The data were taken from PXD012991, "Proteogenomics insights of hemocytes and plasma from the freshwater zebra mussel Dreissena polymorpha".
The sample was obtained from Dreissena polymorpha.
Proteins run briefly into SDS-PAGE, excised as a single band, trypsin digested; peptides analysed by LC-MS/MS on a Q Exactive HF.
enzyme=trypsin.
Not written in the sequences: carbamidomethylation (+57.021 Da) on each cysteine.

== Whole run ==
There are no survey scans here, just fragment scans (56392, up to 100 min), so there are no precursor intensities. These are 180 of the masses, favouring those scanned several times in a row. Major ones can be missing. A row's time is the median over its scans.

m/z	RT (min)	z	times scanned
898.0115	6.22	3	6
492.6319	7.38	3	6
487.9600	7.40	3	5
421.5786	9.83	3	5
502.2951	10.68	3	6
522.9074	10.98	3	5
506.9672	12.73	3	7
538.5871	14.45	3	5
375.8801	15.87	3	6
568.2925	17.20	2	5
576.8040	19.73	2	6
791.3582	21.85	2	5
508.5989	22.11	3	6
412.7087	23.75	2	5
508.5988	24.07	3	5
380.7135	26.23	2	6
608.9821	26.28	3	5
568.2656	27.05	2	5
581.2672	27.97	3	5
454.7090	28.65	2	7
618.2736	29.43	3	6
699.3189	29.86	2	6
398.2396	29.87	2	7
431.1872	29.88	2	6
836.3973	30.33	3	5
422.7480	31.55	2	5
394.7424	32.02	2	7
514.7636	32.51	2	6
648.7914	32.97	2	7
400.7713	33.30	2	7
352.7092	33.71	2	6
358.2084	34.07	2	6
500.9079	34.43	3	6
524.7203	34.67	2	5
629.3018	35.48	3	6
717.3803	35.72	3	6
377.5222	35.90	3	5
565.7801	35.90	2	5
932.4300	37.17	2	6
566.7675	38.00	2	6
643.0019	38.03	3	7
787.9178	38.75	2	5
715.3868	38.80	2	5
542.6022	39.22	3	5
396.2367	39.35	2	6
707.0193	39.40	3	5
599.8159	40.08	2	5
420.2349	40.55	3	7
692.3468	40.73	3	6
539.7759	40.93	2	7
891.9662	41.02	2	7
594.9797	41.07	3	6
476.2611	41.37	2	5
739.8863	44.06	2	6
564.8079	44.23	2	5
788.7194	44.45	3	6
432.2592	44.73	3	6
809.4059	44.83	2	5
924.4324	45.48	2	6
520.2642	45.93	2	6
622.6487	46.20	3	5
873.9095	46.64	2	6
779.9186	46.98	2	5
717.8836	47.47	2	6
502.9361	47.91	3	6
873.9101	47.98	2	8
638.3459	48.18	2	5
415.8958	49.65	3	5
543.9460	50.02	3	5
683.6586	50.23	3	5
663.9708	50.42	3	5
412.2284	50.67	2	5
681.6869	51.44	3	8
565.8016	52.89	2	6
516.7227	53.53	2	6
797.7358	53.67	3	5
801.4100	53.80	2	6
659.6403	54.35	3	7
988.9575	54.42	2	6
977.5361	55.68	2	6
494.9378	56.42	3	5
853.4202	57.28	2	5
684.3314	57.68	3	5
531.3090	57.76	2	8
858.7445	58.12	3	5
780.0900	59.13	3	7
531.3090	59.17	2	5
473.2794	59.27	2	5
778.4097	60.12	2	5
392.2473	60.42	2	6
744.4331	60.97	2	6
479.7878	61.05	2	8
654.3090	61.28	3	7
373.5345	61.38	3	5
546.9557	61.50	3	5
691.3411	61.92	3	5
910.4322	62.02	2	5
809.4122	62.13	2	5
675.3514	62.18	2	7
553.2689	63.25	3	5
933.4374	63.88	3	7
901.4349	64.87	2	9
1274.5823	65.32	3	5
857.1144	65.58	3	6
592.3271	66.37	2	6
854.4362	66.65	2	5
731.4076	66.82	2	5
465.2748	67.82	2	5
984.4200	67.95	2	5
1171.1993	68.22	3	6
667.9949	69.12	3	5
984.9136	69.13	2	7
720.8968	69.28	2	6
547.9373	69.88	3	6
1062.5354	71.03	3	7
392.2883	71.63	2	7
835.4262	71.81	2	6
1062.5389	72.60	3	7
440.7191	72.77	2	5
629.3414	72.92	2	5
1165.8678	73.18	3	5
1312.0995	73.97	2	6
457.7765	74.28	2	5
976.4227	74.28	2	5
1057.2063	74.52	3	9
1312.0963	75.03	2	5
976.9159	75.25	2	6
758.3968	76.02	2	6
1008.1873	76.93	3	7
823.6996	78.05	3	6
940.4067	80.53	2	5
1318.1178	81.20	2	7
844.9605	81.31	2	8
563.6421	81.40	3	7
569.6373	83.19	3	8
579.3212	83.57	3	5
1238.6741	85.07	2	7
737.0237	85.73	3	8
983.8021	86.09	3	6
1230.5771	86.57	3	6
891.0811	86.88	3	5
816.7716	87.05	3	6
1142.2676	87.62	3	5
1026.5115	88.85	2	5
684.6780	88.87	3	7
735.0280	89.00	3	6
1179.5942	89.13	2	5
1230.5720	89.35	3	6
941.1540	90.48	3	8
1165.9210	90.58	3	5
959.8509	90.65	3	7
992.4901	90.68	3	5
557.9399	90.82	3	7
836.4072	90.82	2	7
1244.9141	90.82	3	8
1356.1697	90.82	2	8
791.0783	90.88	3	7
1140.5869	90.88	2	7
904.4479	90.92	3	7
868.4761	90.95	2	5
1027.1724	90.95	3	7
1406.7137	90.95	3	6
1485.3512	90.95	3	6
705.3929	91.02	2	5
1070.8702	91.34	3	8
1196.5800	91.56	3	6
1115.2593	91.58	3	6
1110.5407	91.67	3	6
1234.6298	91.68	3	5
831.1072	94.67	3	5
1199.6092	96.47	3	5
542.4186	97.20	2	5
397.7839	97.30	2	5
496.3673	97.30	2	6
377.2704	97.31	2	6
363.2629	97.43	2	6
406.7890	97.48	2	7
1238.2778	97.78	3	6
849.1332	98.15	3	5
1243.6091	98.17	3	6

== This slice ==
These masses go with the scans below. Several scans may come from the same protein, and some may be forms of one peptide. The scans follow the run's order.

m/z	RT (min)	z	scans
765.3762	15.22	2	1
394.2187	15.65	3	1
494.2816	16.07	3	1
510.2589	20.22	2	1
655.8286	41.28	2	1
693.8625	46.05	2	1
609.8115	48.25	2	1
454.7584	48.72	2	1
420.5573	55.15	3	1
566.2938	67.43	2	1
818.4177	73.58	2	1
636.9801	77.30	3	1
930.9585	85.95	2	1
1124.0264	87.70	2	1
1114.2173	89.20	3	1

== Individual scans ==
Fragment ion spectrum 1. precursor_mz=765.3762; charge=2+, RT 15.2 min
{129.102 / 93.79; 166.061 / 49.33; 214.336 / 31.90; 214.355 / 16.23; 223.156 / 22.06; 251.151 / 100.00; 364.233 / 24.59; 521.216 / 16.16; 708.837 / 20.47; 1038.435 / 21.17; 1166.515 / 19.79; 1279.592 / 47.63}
Top candidate: IHLKSEATESGDKD - very likely, 90%
From: Dysbindin (DPMN_177385, A0A9D4E8N7)
Explained peaks: b2+ 251.151; y12+ 1279.592; b3+ 364.233; a2+ 223.156; y10+ 1038.435; y13++ 708.837; y11+ 1166.515; y5+ 521.216

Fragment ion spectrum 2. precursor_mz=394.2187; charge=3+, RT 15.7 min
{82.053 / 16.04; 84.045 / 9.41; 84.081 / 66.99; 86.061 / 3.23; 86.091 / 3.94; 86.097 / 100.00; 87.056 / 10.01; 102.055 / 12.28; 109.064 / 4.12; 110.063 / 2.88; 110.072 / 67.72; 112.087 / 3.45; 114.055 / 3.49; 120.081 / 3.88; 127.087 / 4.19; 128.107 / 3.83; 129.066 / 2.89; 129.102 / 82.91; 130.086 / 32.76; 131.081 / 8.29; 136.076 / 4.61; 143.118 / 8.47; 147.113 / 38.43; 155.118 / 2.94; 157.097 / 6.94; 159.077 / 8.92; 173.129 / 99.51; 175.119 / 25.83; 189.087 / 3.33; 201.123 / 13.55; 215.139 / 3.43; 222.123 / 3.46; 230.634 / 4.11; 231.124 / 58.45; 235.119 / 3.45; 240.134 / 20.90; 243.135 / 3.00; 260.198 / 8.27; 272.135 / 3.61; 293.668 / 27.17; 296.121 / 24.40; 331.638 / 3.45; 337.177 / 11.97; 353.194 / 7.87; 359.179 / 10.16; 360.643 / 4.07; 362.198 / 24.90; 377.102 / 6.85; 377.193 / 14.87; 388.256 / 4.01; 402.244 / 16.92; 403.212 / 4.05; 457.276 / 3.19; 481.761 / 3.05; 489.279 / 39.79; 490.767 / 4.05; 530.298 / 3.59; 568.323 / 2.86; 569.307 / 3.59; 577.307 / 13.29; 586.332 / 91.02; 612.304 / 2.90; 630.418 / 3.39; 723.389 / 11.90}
Top candidate: SLEKHPSLNR - near certain, 99%
From: MIF4G domain-containing protein (DPMN_091573, A0A9D4L1U4)
Explained peaks: immonium L/I 86.097; a2+ 173.129; y5+ 586.332; immonium H 110.072; immonium K-NH3 84.081; y4+ 489.279; y5++ 293.668; y1+ 175.119; y6++ 362.198; y3+ 402.244; b2+ 201.123; b5-H2O+ 577.307; immonium E 102.055; y6+ 723.389; immonium N 87.056; immonium E-H2O 84.045; y6-H2O++ 353.194; y8++ 490.767; y2-NH3+ 272.135; y5-NH3+ 569.307; immonium R-NH3 112.087; int HP 235.119; int LE-CO 215.139; y8-H2O++ 481.761; int LE 243.135; y5-H2O+ 568.323

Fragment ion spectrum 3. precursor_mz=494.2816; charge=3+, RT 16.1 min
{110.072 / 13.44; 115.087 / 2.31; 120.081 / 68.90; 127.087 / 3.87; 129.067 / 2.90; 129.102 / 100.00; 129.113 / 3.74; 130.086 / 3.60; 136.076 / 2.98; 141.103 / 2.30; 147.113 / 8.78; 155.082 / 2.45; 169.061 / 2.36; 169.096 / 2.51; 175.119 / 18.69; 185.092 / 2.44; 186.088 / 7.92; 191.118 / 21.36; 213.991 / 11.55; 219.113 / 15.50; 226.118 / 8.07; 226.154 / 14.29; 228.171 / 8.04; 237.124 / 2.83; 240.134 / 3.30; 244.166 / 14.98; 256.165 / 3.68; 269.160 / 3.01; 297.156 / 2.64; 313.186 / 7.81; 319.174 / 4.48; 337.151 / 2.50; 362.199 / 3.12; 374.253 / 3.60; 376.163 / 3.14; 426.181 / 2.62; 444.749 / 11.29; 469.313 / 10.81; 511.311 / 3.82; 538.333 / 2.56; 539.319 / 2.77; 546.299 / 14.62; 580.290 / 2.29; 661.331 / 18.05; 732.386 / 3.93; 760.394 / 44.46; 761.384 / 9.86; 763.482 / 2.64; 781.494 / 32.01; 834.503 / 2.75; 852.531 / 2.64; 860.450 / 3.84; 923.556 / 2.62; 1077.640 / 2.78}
Top candidate: FAGQGPAAPSKPKPK - near certain, 99%
From: Methionine--tRNA ligase, cytoplasmic (DPMN_194751, A0A9D3Y3E4)
Explained peaks: y1-H2O+ 129.102; immonium F 120.081; y7+ 781.494; a2+ 191.118; b2+ 219.113; y2+ 244.166; y2-H2O+ 226.154; y4+ 469.313; y1+ 147.113; int GPA 226.118; int PSK 313.186; y1-NH3+ 130.086; int PAA 240.134; y11+ 1077.640; y11++ 539.319; y7-H2O+ 763.482; y8+ 852.531; int GPAA 297.156; int PSKPK 538.333

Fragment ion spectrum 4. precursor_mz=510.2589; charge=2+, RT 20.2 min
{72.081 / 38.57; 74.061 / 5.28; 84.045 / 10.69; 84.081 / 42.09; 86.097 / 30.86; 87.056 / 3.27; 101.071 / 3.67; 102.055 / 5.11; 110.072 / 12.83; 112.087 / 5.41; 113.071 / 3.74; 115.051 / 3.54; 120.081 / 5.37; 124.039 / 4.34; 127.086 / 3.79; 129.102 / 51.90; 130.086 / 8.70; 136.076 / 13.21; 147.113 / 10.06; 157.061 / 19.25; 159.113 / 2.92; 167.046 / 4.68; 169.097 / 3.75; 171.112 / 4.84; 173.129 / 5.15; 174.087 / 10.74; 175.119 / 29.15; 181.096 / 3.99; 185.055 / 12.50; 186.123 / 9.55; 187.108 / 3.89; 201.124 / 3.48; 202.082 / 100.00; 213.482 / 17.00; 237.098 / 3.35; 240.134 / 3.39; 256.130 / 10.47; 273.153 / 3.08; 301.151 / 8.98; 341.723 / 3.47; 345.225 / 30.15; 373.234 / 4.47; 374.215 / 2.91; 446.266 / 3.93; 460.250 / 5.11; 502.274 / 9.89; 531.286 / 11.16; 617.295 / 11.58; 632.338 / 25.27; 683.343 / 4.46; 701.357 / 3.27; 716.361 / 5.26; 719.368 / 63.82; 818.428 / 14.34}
Top candidate: SNVSTADAVR - near certain, 99%
From: Probable D-lactate dehydrogenase, mitochondrial (DPMN_171111, A0A9D4IDV7)
Explained peaks: b2+ 202.082; y7+ 719.368; immonium V 72.081; y3+ 345.225; y1+ 175.119; y6+ 632.338; y8+ 818.428; b2-NH3+ 185.055; y5+ 531.286; a2+ 174.087; b3+ 301.151; immonium R-NH3 112.087; immonium T 74.061; y4+ 460.250; int AV 171.112; int VS 187.108; int VS-H2O 169.097; immonium N 87.056; y7-H2O+ 701.357; a3+ 273.153; int VS-CO 159.113

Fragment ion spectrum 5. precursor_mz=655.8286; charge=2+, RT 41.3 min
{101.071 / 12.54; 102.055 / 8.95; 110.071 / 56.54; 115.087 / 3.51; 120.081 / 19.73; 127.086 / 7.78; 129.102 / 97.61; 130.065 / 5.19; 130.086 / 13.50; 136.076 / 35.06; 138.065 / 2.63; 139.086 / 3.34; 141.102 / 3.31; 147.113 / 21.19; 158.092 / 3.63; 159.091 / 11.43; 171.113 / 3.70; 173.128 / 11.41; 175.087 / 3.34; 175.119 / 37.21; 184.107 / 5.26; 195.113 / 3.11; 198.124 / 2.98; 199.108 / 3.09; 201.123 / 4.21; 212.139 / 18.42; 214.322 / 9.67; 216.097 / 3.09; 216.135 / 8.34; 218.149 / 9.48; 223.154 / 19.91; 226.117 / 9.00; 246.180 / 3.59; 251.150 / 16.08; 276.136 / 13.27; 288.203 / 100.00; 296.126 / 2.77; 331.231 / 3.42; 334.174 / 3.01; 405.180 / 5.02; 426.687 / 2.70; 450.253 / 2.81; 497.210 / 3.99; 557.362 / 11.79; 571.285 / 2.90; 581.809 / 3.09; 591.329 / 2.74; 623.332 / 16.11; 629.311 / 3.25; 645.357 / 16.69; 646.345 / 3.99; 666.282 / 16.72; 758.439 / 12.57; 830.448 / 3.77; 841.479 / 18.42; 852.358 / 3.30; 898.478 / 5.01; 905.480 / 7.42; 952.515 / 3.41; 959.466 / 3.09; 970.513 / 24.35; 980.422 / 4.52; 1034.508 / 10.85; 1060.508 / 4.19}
Top candidate: HLDDANWQIAK - near certain, 99%
From: Uncharacterized protein (DPMN_170400, A0A9D4DW42)
Explained peaks: y1-H2O+ 129.102; immonium H 110.071; y1+ 147.113; a2+ 223.154; b6+ 666.282; b2+ 251.150; y1-NH3+ 130.086; immonium Q 101.071; immonium W 159.091; y2+ 218.149; b8+ 980.422; y2-NH3+ 201.123; y9+ 1060.508; y7+ 830.448; y3+ 331.231; b7+ 852.358; b7++ 426.687
Probably mixed in: M[+15.9949]KEM[+15.9949]ILEDLR/2 at m/z 655.33, with y1+ 175.119; b2+ 276.136; y2+ 288.203; b3+ 405.180; y5+ 645.357; y6+ 758.439; y7+ 905.480

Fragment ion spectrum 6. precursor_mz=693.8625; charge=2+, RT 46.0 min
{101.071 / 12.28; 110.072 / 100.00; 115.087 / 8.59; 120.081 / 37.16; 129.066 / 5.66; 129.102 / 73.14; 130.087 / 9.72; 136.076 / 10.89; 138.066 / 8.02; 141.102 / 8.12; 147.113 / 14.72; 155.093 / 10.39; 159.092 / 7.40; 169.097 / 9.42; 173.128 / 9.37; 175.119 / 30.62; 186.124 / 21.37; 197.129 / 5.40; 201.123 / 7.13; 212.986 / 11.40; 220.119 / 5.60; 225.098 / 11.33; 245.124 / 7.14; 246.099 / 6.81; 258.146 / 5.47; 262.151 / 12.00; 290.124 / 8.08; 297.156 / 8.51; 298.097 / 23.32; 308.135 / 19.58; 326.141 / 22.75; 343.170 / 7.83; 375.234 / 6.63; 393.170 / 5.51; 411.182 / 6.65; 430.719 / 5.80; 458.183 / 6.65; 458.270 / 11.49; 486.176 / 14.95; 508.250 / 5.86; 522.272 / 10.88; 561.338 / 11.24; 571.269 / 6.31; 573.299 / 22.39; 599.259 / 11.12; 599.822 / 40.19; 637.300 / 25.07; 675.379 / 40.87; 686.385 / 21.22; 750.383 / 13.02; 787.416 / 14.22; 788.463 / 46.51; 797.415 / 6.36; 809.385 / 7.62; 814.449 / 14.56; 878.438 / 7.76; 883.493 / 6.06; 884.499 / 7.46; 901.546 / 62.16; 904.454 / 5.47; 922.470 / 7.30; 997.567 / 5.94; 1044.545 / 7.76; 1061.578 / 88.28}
Top candidate: TSHCLINSVLSR - near certain, 99%
From: MIF4G domain-containing protein (DPMN_091573, A0A9D4L1U4)
Explained peaks: immonium H 110.072; y9+ 1061.578; y8+ 901.546; y7+ 788.463; y6+ 675.379; y10++ 599.822; y1+ 175.119; int HC 298.097; b3-H2O+ 308.135; b4+ 486.176; y2+ 262.151; int SH 225.098; y5+ 561.338; b5+ 599.259; int LS-CO 173.128; y9-NH3+ 1044.545; y2-NH3+ 245.124; int LS 201.123; int HCL 411.182; a4+ 458.183; y3+ 375.234; a5+ 571.269
Probably mixed in: GKPAQCENDGFQIDIM[+15.9949]SR/3 at m/z 694.65, with b2+ 186.124; y4+ 522.272; y5+ 637.300; y6+ 750.383; y7+ 878.438

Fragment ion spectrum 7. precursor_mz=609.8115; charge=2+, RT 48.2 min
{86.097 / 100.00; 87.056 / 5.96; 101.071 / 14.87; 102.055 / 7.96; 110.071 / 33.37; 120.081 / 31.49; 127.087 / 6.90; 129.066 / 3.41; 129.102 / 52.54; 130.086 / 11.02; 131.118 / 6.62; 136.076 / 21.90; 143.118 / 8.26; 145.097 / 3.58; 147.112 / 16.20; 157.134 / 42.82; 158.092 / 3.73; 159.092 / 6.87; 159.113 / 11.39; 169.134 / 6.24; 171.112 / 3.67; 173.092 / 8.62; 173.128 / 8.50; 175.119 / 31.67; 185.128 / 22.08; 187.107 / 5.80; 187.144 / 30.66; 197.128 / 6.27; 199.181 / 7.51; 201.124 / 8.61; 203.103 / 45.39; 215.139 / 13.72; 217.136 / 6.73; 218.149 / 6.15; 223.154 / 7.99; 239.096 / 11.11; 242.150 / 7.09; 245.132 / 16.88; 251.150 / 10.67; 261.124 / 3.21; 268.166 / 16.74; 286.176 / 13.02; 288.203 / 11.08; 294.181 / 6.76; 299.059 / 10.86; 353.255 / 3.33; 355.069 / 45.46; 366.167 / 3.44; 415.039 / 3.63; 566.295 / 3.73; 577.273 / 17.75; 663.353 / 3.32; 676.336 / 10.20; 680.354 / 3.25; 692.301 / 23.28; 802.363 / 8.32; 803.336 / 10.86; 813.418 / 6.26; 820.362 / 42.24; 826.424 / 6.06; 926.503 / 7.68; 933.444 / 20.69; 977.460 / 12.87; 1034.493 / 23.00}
Top candidate: ALTLQDCEIR - near certain, 99%
From: Uncharacterized protein (DPMN_025763, A0A9D4LS31)
Explained peaks: immonium L/I 86.097; a2+ 157.134; y6+ 820.362; y1+ 175.119; y5+ 692.301; y8+ 1034.493; b2+ 185.128; y7+ 933.444; y4+ 577.273; b3-H2O+ 268.166; immonium Q 101.071; b3+ 286.176; y2+ 288.203; y6-NH3+ 803.336; immonium E 102.055; y1-NH3+ 158.092

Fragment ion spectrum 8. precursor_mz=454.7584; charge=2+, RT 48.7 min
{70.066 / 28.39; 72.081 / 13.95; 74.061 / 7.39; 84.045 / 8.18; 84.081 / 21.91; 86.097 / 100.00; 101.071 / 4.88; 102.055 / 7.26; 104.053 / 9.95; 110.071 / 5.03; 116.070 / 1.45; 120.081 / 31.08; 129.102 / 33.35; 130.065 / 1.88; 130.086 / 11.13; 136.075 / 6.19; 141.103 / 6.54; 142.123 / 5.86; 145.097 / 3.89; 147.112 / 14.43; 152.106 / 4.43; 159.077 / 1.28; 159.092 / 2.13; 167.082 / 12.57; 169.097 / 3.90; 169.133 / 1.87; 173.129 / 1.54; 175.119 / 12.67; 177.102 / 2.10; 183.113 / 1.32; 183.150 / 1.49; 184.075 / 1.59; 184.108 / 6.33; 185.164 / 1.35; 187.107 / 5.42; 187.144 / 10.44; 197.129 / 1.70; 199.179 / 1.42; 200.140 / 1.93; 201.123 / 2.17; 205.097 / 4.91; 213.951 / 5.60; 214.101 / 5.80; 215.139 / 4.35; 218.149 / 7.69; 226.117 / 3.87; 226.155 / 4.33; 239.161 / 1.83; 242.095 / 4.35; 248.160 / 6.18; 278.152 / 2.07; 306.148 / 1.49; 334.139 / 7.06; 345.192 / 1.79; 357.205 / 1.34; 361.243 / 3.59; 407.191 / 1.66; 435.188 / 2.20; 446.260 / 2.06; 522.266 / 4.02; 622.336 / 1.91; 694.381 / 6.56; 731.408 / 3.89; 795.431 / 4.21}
Top candidate: LTGFEITK - likely, 65%
From: MIF4G domain-containing protein (DPMN_091573, A0A9D4L1U4), if the peptide is right
Explained peaks: immonium L/I 86.097; y1-H2O+ 129.102; immonium F 120.081; immonium K-NH3 84.081; y1+ 147.112; y1-NH3+ 130.086; a2+ 187.144; immonium E-H2O 84.045; immonium T 74.061; immonium E 102.055; int GFE 334.139; y6+ 694.381; y2+ 248.160; b2+ 215.139; y7+ 795.431; y3+ 361.243; int TGFE 435.188; b2-H2O+ 197.129

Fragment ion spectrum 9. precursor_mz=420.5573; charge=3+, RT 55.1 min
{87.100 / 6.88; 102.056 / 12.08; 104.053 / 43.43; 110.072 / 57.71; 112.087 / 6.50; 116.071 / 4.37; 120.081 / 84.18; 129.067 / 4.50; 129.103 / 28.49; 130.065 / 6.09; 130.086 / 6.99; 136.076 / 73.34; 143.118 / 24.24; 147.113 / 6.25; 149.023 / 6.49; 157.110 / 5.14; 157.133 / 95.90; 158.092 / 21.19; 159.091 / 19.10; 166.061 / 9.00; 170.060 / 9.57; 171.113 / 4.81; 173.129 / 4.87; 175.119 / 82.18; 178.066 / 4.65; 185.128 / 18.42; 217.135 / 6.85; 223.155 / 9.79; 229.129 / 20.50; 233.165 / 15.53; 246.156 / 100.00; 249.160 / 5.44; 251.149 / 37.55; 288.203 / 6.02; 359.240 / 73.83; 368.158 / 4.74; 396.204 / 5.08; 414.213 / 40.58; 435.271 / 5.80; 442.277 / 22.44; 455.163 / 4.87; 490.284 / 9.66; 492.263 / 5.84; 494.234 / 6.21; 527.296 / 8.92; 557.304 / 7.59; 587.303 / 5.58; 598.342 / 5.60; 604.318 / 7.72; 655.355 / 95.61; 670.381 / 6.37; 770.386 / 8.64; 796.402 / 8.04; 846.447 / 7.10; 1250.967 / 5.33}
Top candidate: YIHLENMLAR - near certain, 99%
From: WD40 repeat-containing protein SMU1 (DPMN_061436, A0A9D4C7F7)
Explained peaks: y2+ 246.156; int LA-CO 157.133; y1+ 175.119; y3+ 359.240; immonium Y 136.076; immonium H 110.072; immonium M 104.053; b3+ 414.213; int IH 251.149; y1-NH3+ 158.092; y2-NH3+ 229.129; int LA 185.128; immonium E 102.056; int IH-CO 223.155; y4+ 490.284; b4+ 527.296; b6+ 770.386; y5+ 604.318; y7+ 846.447; immonium R-NH3 112.087; int HLEN 494.234; y8++ 492.263; y5-NH3+ 587.303; a2+ 249.160; y1-H2O+ 157.110; b3-H2O+ 396.204

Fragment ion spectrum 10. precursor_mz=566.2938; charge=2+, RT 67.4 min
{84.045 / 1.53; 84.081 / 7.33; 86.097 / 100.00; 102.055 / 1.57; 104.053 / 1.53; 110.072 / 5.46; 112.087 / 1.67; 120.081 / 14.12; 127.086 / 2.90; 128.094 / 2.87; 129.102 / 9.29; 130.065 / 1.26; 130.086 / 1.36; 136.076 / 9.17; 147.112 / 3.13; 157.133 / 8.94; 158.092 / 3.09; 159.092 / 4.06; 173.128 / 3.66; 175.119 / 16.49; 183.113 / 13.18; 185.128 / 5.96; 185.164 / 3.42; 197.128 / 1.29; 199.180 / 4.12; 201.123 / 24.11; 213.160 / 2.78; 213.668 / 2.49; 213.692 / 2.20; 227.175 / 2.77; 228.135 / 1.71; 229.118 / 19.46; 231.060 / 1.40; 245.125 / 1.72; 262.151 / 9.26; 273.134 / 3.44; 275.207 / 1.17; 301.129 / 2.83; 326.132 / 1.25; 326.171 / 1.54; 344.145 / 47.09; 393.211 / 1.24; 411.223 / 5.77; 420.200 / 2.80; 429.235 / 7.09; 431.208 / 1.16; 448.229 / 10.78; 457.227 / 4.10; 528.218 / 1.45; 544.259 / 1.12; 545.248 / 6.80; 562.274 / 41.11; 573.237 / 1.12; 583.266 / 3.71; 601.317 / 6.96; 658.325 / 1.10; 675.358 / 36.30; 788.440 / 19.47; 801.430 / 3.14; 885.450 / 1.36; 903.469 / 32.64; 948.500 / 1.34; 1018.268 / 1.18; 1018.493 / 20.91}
Top candidate: LDDLINWSR - near certain, 99%
From: NADH:ubiquinone oxidoreductase-like 20kDa subunit domain-containing protein (DPMN_107042, A0A9D4QJC8)
Explained peaks: immonium L/I 86.097; b3+ 344.145; y4+ 562.274; y5+ 675.358; y7+ 903.469; a2+ 201.123; y8+ 1018.493; y6+ 788.440; b2+ 229.118; y1+ 175.119; y3+ 448.229; y2+ 262.151; a4+ 429.235; y4-NH3+ 545.248; int LI-CO 199.180; b4+ 457.227; immonium W 159.092; int NW-CO 273.134; y1-NH3+ 158.092; int NW 301.129; int LI 227.175; y2-NH3+ 245.125; int IN 228.135; immonium R-NH3 112.087; int DD 231.060; y7-H2O+ 885.450; b3-H2O+ 326.132; y3-NH3+ 431.208; y4-H2O+ 544.259; y5-NH3+ 658.325

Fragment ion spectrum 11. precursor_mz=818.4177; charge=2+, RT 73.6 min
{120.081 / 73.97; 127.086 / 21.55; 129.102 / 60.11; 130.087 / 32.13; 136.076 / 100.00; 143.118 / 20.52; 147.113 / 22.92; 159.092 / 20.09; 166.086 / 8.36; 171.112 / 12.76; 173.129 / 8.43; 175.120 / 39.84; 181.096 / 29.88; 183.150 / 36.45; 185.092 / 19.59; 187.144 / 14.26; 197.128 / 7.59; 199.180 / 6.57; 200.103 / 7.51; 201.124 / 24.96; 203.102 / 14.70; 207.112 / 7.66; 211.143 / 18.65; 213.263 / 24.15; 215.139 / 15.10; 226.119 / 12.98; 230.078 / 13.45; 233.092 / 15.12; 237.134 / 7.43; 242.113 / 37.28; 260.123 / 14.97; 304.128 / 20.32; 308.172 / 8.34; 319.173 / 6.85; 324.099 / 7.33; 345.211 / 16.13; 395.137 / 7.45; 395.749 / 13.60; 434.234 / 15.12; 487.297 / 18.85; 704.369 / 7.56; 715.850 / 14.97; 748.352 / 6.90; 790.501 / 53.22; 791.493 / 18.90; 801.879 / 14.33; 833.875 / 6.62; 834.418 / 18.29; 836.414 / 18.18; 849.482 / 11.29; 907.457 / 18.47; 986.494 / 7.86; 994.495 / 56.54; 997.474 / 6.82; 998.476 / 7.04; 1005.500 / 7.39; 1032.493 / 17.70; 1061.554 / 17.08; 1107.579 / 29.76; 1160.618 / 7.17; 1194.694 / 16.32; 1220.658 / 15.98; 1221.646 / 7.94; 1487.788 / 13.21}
Top candidate: DNGQLLSASFDQAIR picked at isotope +1 - near certain, 98%
From: WD40 repeat-containing protein SMU1 (DPMN_061436, A0A9D4C7F7)
Explained peaks: immonium F 120.081; y9+ 994.495; y1+ 175.120; y10+ 1107.579; y4+ 487.297; y8+ 907.457; y7+ 836.414; y11+ 1220.658; b2+ 230.078

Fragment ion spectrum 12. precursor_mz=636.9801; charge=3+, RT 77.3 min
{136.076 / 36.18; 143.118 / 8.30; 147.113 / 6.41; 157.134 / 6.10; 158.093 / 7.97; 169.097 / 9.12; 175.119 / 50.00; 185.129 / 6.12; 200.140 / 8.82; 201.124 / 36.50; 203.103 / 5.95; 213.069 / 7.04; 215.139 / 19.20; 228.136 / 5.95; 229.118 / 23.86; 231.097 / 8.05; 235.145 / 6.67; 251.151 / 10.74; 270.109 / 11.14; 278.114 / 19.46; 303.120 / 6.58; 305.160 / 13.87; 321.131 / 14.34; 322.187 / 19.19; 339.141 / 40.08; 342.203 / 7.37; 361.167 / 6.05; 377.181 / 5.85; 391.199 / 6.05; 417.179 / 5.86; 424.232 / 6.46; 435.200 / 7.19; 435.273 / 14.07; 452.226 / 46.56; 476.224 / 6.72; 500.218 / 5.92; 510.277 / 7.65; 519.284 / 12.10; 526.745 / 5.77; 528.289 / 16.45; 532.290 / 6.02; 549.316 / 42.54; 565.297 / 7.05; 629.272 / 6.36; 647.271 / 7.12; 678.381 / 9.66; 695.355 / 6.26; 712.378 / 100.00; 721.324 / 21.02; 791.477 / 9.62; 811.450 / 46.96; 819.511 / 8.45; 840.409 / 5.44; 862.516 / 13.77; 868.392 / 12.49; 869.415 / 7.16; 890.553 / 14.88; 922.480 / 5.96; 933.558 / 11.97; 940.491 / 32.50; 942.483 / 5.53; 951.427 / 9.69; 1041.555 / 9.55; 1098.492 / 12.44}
Top candidate: NSHLPGDFTEVYNIFR - near certain, 99%
From: MIF4G domain-containing protein (DPMN_091573, A0A9D4L1U4)
Explained peaks: y5+ 712.378; y1+ 175.119; y6+ 811.450; b4+ 452.226; y4+ 549.316; b3+ 339.141; int EV-CO 201.124; immonium Y 136.076; y7+ 940.491; int EV 229.118; b7+ 721.324; int YN 278.114; y2+ 322.187; b3-H2O+ 321.131; y3+ 435.273; y2-NH3+ 305.160; b8+ 868.392; b10+ 1098.492; int PGD 270.109; int HL 251.151; b9-H2O+ 951.427; int NI-CO 200.140; int TE 231.097; y1-NH3+ 158.093; b4-NH3+ 435.200; int PGDFTE 647.271; b9-H2O++ 476.224; a4+ 424.232; y5-NH3+ 695.355; b7++ 361.167; int YNI 391.199; y4-NH3+ 532.290; y7-H2O+ 922.480; int TE-CO 203.103; int NI 228.136; int PGDF 417.179; int VYN 377.181

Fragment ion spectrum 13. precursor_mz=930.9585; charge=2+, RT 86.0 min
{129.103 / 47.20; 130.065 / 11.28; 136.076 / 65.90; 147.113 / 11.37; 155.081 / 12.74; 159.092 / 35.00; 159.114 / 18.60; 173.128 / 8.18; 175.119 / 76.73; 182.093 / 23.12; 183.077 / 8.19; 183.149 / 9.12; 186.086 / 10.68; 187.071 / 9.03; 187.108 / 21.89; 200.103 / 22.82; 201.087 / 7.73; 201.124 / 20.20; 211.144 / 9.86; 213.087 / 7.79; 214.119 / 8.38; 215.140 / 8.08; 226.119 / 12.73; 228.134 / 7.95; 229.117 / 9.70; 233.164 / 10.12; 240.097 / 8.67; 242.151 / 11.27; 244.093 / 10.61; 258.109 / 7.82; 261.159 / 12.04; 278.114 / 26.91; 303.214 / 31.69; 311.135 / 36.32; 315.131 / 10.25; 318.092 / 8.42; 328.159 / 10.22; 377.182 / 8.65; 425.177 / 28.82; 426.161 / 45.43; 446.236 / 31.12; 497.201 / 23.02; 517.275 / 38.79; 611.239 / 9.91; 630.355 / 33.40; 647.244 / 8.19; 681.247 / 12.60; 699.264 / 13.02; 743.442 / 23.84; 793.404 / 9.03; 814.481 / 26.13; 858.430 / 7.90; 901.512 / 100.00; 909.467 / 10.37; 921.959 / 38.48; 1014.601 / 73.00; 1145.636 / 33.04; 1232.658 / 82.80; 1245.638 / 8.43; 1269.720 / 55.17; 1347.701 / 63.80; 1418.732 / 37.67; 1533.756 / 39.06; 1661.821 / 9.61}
Top candidate: QAQDADSMISALLAGVDR - near certain, 99%
From: Dysbindin (DPMN_177385, A0A9D4E8N7)
Explained peaks: y9+ 901.512; y12+ 1232.658; y1+ 175.119; y10+ 1014.601; y13+ 1347.701; b4-NH3+ 426.161; y15+ 1533.756; y5+ 517.275; p-H2O++ 921.959; y14+ 1418.732; b3-NH3+ 311.135; y6+ 630.355; y11+ 1145.636; y4+ 446.236; b4-H2O+ 425.177; y8+ 814.481; y7+ 743.442; b2-H2O+ 182.093; b5-NH3+ 497.201; b2+ 200.103; int IS 201.124; b7-NH3+ 699.264; int LAG 242.151; int QD 244.093; int AQD 315.131; b3+ 328.159; b6-H2O+ 611.239; y16+ 1661.821; int DA 187.071; b2-NH3+ 183.077; int IS-CO 173.128; int AGV 228.134

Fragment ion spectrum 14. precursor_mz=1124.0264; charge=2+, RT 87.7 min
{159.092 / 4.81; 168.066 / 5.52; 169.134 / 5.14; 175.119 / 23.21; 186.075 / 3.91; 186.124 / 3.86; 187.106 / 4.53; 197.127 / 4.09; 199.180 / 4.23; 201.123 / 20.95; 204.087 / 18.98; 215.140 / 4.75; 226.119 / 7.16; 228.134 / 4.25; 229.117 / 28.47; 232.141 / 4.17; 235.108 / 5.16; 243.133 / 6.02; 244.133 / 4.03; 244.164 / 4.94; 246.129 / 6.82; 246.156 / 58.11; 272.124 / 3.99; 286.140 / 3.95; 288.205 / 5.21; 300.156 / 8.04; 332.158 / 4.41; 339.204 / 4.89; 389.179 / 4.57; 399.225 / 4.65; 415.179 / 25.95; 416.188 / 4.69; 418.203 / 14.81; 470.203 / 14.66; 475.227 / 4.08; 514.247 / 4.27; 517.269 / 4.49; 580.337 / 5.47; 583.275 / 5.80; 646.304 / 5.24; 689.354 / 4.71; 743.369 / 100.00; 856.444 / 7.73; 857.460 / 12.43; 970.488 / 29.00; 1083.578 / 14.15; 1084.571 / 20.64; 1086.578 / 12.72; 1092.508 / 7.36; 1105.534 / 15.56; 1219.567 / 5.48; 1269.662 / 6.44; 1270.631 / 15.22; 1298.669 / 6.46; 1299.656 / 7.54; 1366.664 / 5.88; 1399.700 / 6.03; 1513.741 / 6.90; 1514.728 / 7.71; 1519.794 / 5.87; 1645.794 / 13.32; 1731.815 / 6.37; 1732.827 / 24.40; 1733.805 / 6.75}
Top candidate: unidentified

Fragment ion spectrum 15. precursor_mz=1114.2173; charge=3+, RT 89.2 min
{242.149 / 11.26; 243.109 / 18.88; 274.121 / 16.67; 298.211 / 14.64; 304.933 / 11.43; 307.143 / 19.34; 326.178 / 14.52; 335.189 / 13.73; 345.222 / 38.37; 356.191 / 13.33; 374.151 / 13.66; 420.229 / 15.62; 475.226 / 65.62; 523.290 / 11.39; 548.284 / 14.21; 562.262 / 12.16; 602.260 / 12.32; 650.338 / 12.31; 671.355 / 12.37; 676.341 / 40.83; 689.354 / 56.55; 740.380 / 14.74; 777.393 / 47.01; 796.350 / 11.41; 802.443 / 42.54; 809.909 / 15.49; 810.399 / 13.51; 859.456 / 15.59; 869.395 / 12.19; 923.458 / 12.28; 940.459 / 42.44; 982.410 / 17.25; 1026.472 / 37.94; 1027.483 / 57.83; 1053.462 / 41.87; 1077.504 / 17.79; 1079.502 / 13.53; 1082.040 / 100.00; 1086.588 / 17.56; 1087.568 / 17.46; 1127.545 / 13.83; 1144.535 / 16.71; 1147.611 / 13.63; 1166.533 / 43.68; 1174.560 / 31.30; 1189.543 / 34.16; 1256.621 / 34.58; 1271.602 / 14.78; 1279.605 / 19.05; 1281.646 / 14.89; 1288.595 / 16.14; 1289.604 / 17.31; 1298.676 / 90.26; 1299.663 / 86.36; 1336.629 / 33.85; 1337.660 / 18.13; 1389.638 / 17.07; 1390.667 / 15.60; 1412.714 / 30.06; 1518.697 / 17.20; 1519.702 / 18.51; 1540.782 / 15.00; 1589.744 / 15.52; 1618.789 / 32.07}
Top candidate: AILNQMIDILFDHNLAETNFSYTGAQICK - near certain, 99%
From: MIF4G domain-containing protein (DPMN_091573, A0A9D4L1U4)
Explained peaks: y9+ 1027.483; y7+ 777.393; y8+ 940.459; y6+ 676.341; y18-NH3++ 1026.472; y10+ 1174.560; y2+ 307.143; y13+ isotope 1519.702; y11+ isotope 1289.604; y13+ 1518.697; y12+ 1389.638; y11+ 1288.595; y3+ 420.229; y14+ 1589.744; b3+ 298.211; y4+ 548.284; int NQM 374.151; int LNQ 356.191; b6+ 671.355; b5-NH3+ 523.290

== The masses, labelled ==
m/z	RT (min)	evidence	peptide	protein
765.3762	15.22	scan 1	IHLKSEATESGDKD	Dysbindin (A0A9D4E8N7)
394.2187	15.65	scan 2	SLEKHPSLNR	MIF4G domain-containing protein (A0A9D4L1U4)
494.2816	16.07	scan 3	FAGQGPAAPSKPKPK	Methionine--tRNA ligase, cytoplasmic (A0A9D3Y3E4)
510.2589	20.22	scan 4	SNVSTADAVR	Probable D-lactate dehydrogenase, mitochondrial (A0A9D4IDV7)
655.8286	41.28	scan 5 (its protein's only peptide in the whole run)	HLDDANWQIAK	Uncharacterized protein (A0A9D4DW42) (rests on one peptide)
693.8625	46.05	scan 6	TSHCLINSVLSR	MIF4G domain-containing protein (A0A9D4L1U4)
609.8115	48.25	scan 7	ALTLQDCEIR	Uncharacterized protein (A0A9D4LS31)
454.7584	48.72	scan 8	LTGFEITK (uncertain)	MIF4G domain-containing protein (A0A9D4L1U4), if the peptide is right
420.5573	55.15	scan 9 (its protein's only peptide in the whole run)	YIHLENMLAR	WD40 repeat-containing protein SMU1 (A0A9D4C7F7) (rests on one peptide)
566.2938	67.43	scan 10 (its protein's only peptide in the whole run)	LDDLINWSR	NADH:ubiquinone oxidoreductase-like 20kDa subunit domain-containing protein (A0A9D4QJC8) (rests on one peptide)
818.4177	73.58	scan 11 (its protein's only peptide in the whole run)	DNGQLLSASFDQAIR picked at isotope +1	WD40 repeat-containing protein SMU1 (A0A9D4C7F7) (rests on one peptide)
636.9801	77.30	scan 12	NSHLPGDFTEVYNIFR	MIF4G domain-containing protein (A0A9D4L1U4)
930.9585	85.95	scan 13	QAQDADSMISALLAGVDR	Dysbindin (A0A9D4E8N7)
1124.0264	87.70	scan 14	unknown	-
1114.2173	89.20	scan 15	AILNQMIDILFDHNLAETNFSYTGAQICK	MIF4G domain-containing protein (A0A9D4L1U4)

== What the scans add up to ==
- Scans 1 and 13: 2 peptides of Dysbindin (DPMN_177385, A0A9D4E8N7). These scans cover residues 73-90 and 329-342 of its 342 residues.
- Scans 2, 6, 12 and 15: 4 peptides of MIF4G domain-containing protein (DPMN_091573, A0A9D4L1U4). These scans cover residues 128-156 and 264-301 of its 310 residues. Scan 8 may belong here too.
- Scans 9 and 11: 2 peptides of WD40 repeat-containing protein SMU1 (DPMN_061436, A0A9D4C7F7). These scans cover residues 83-92 and 287-301 of its 482 residues.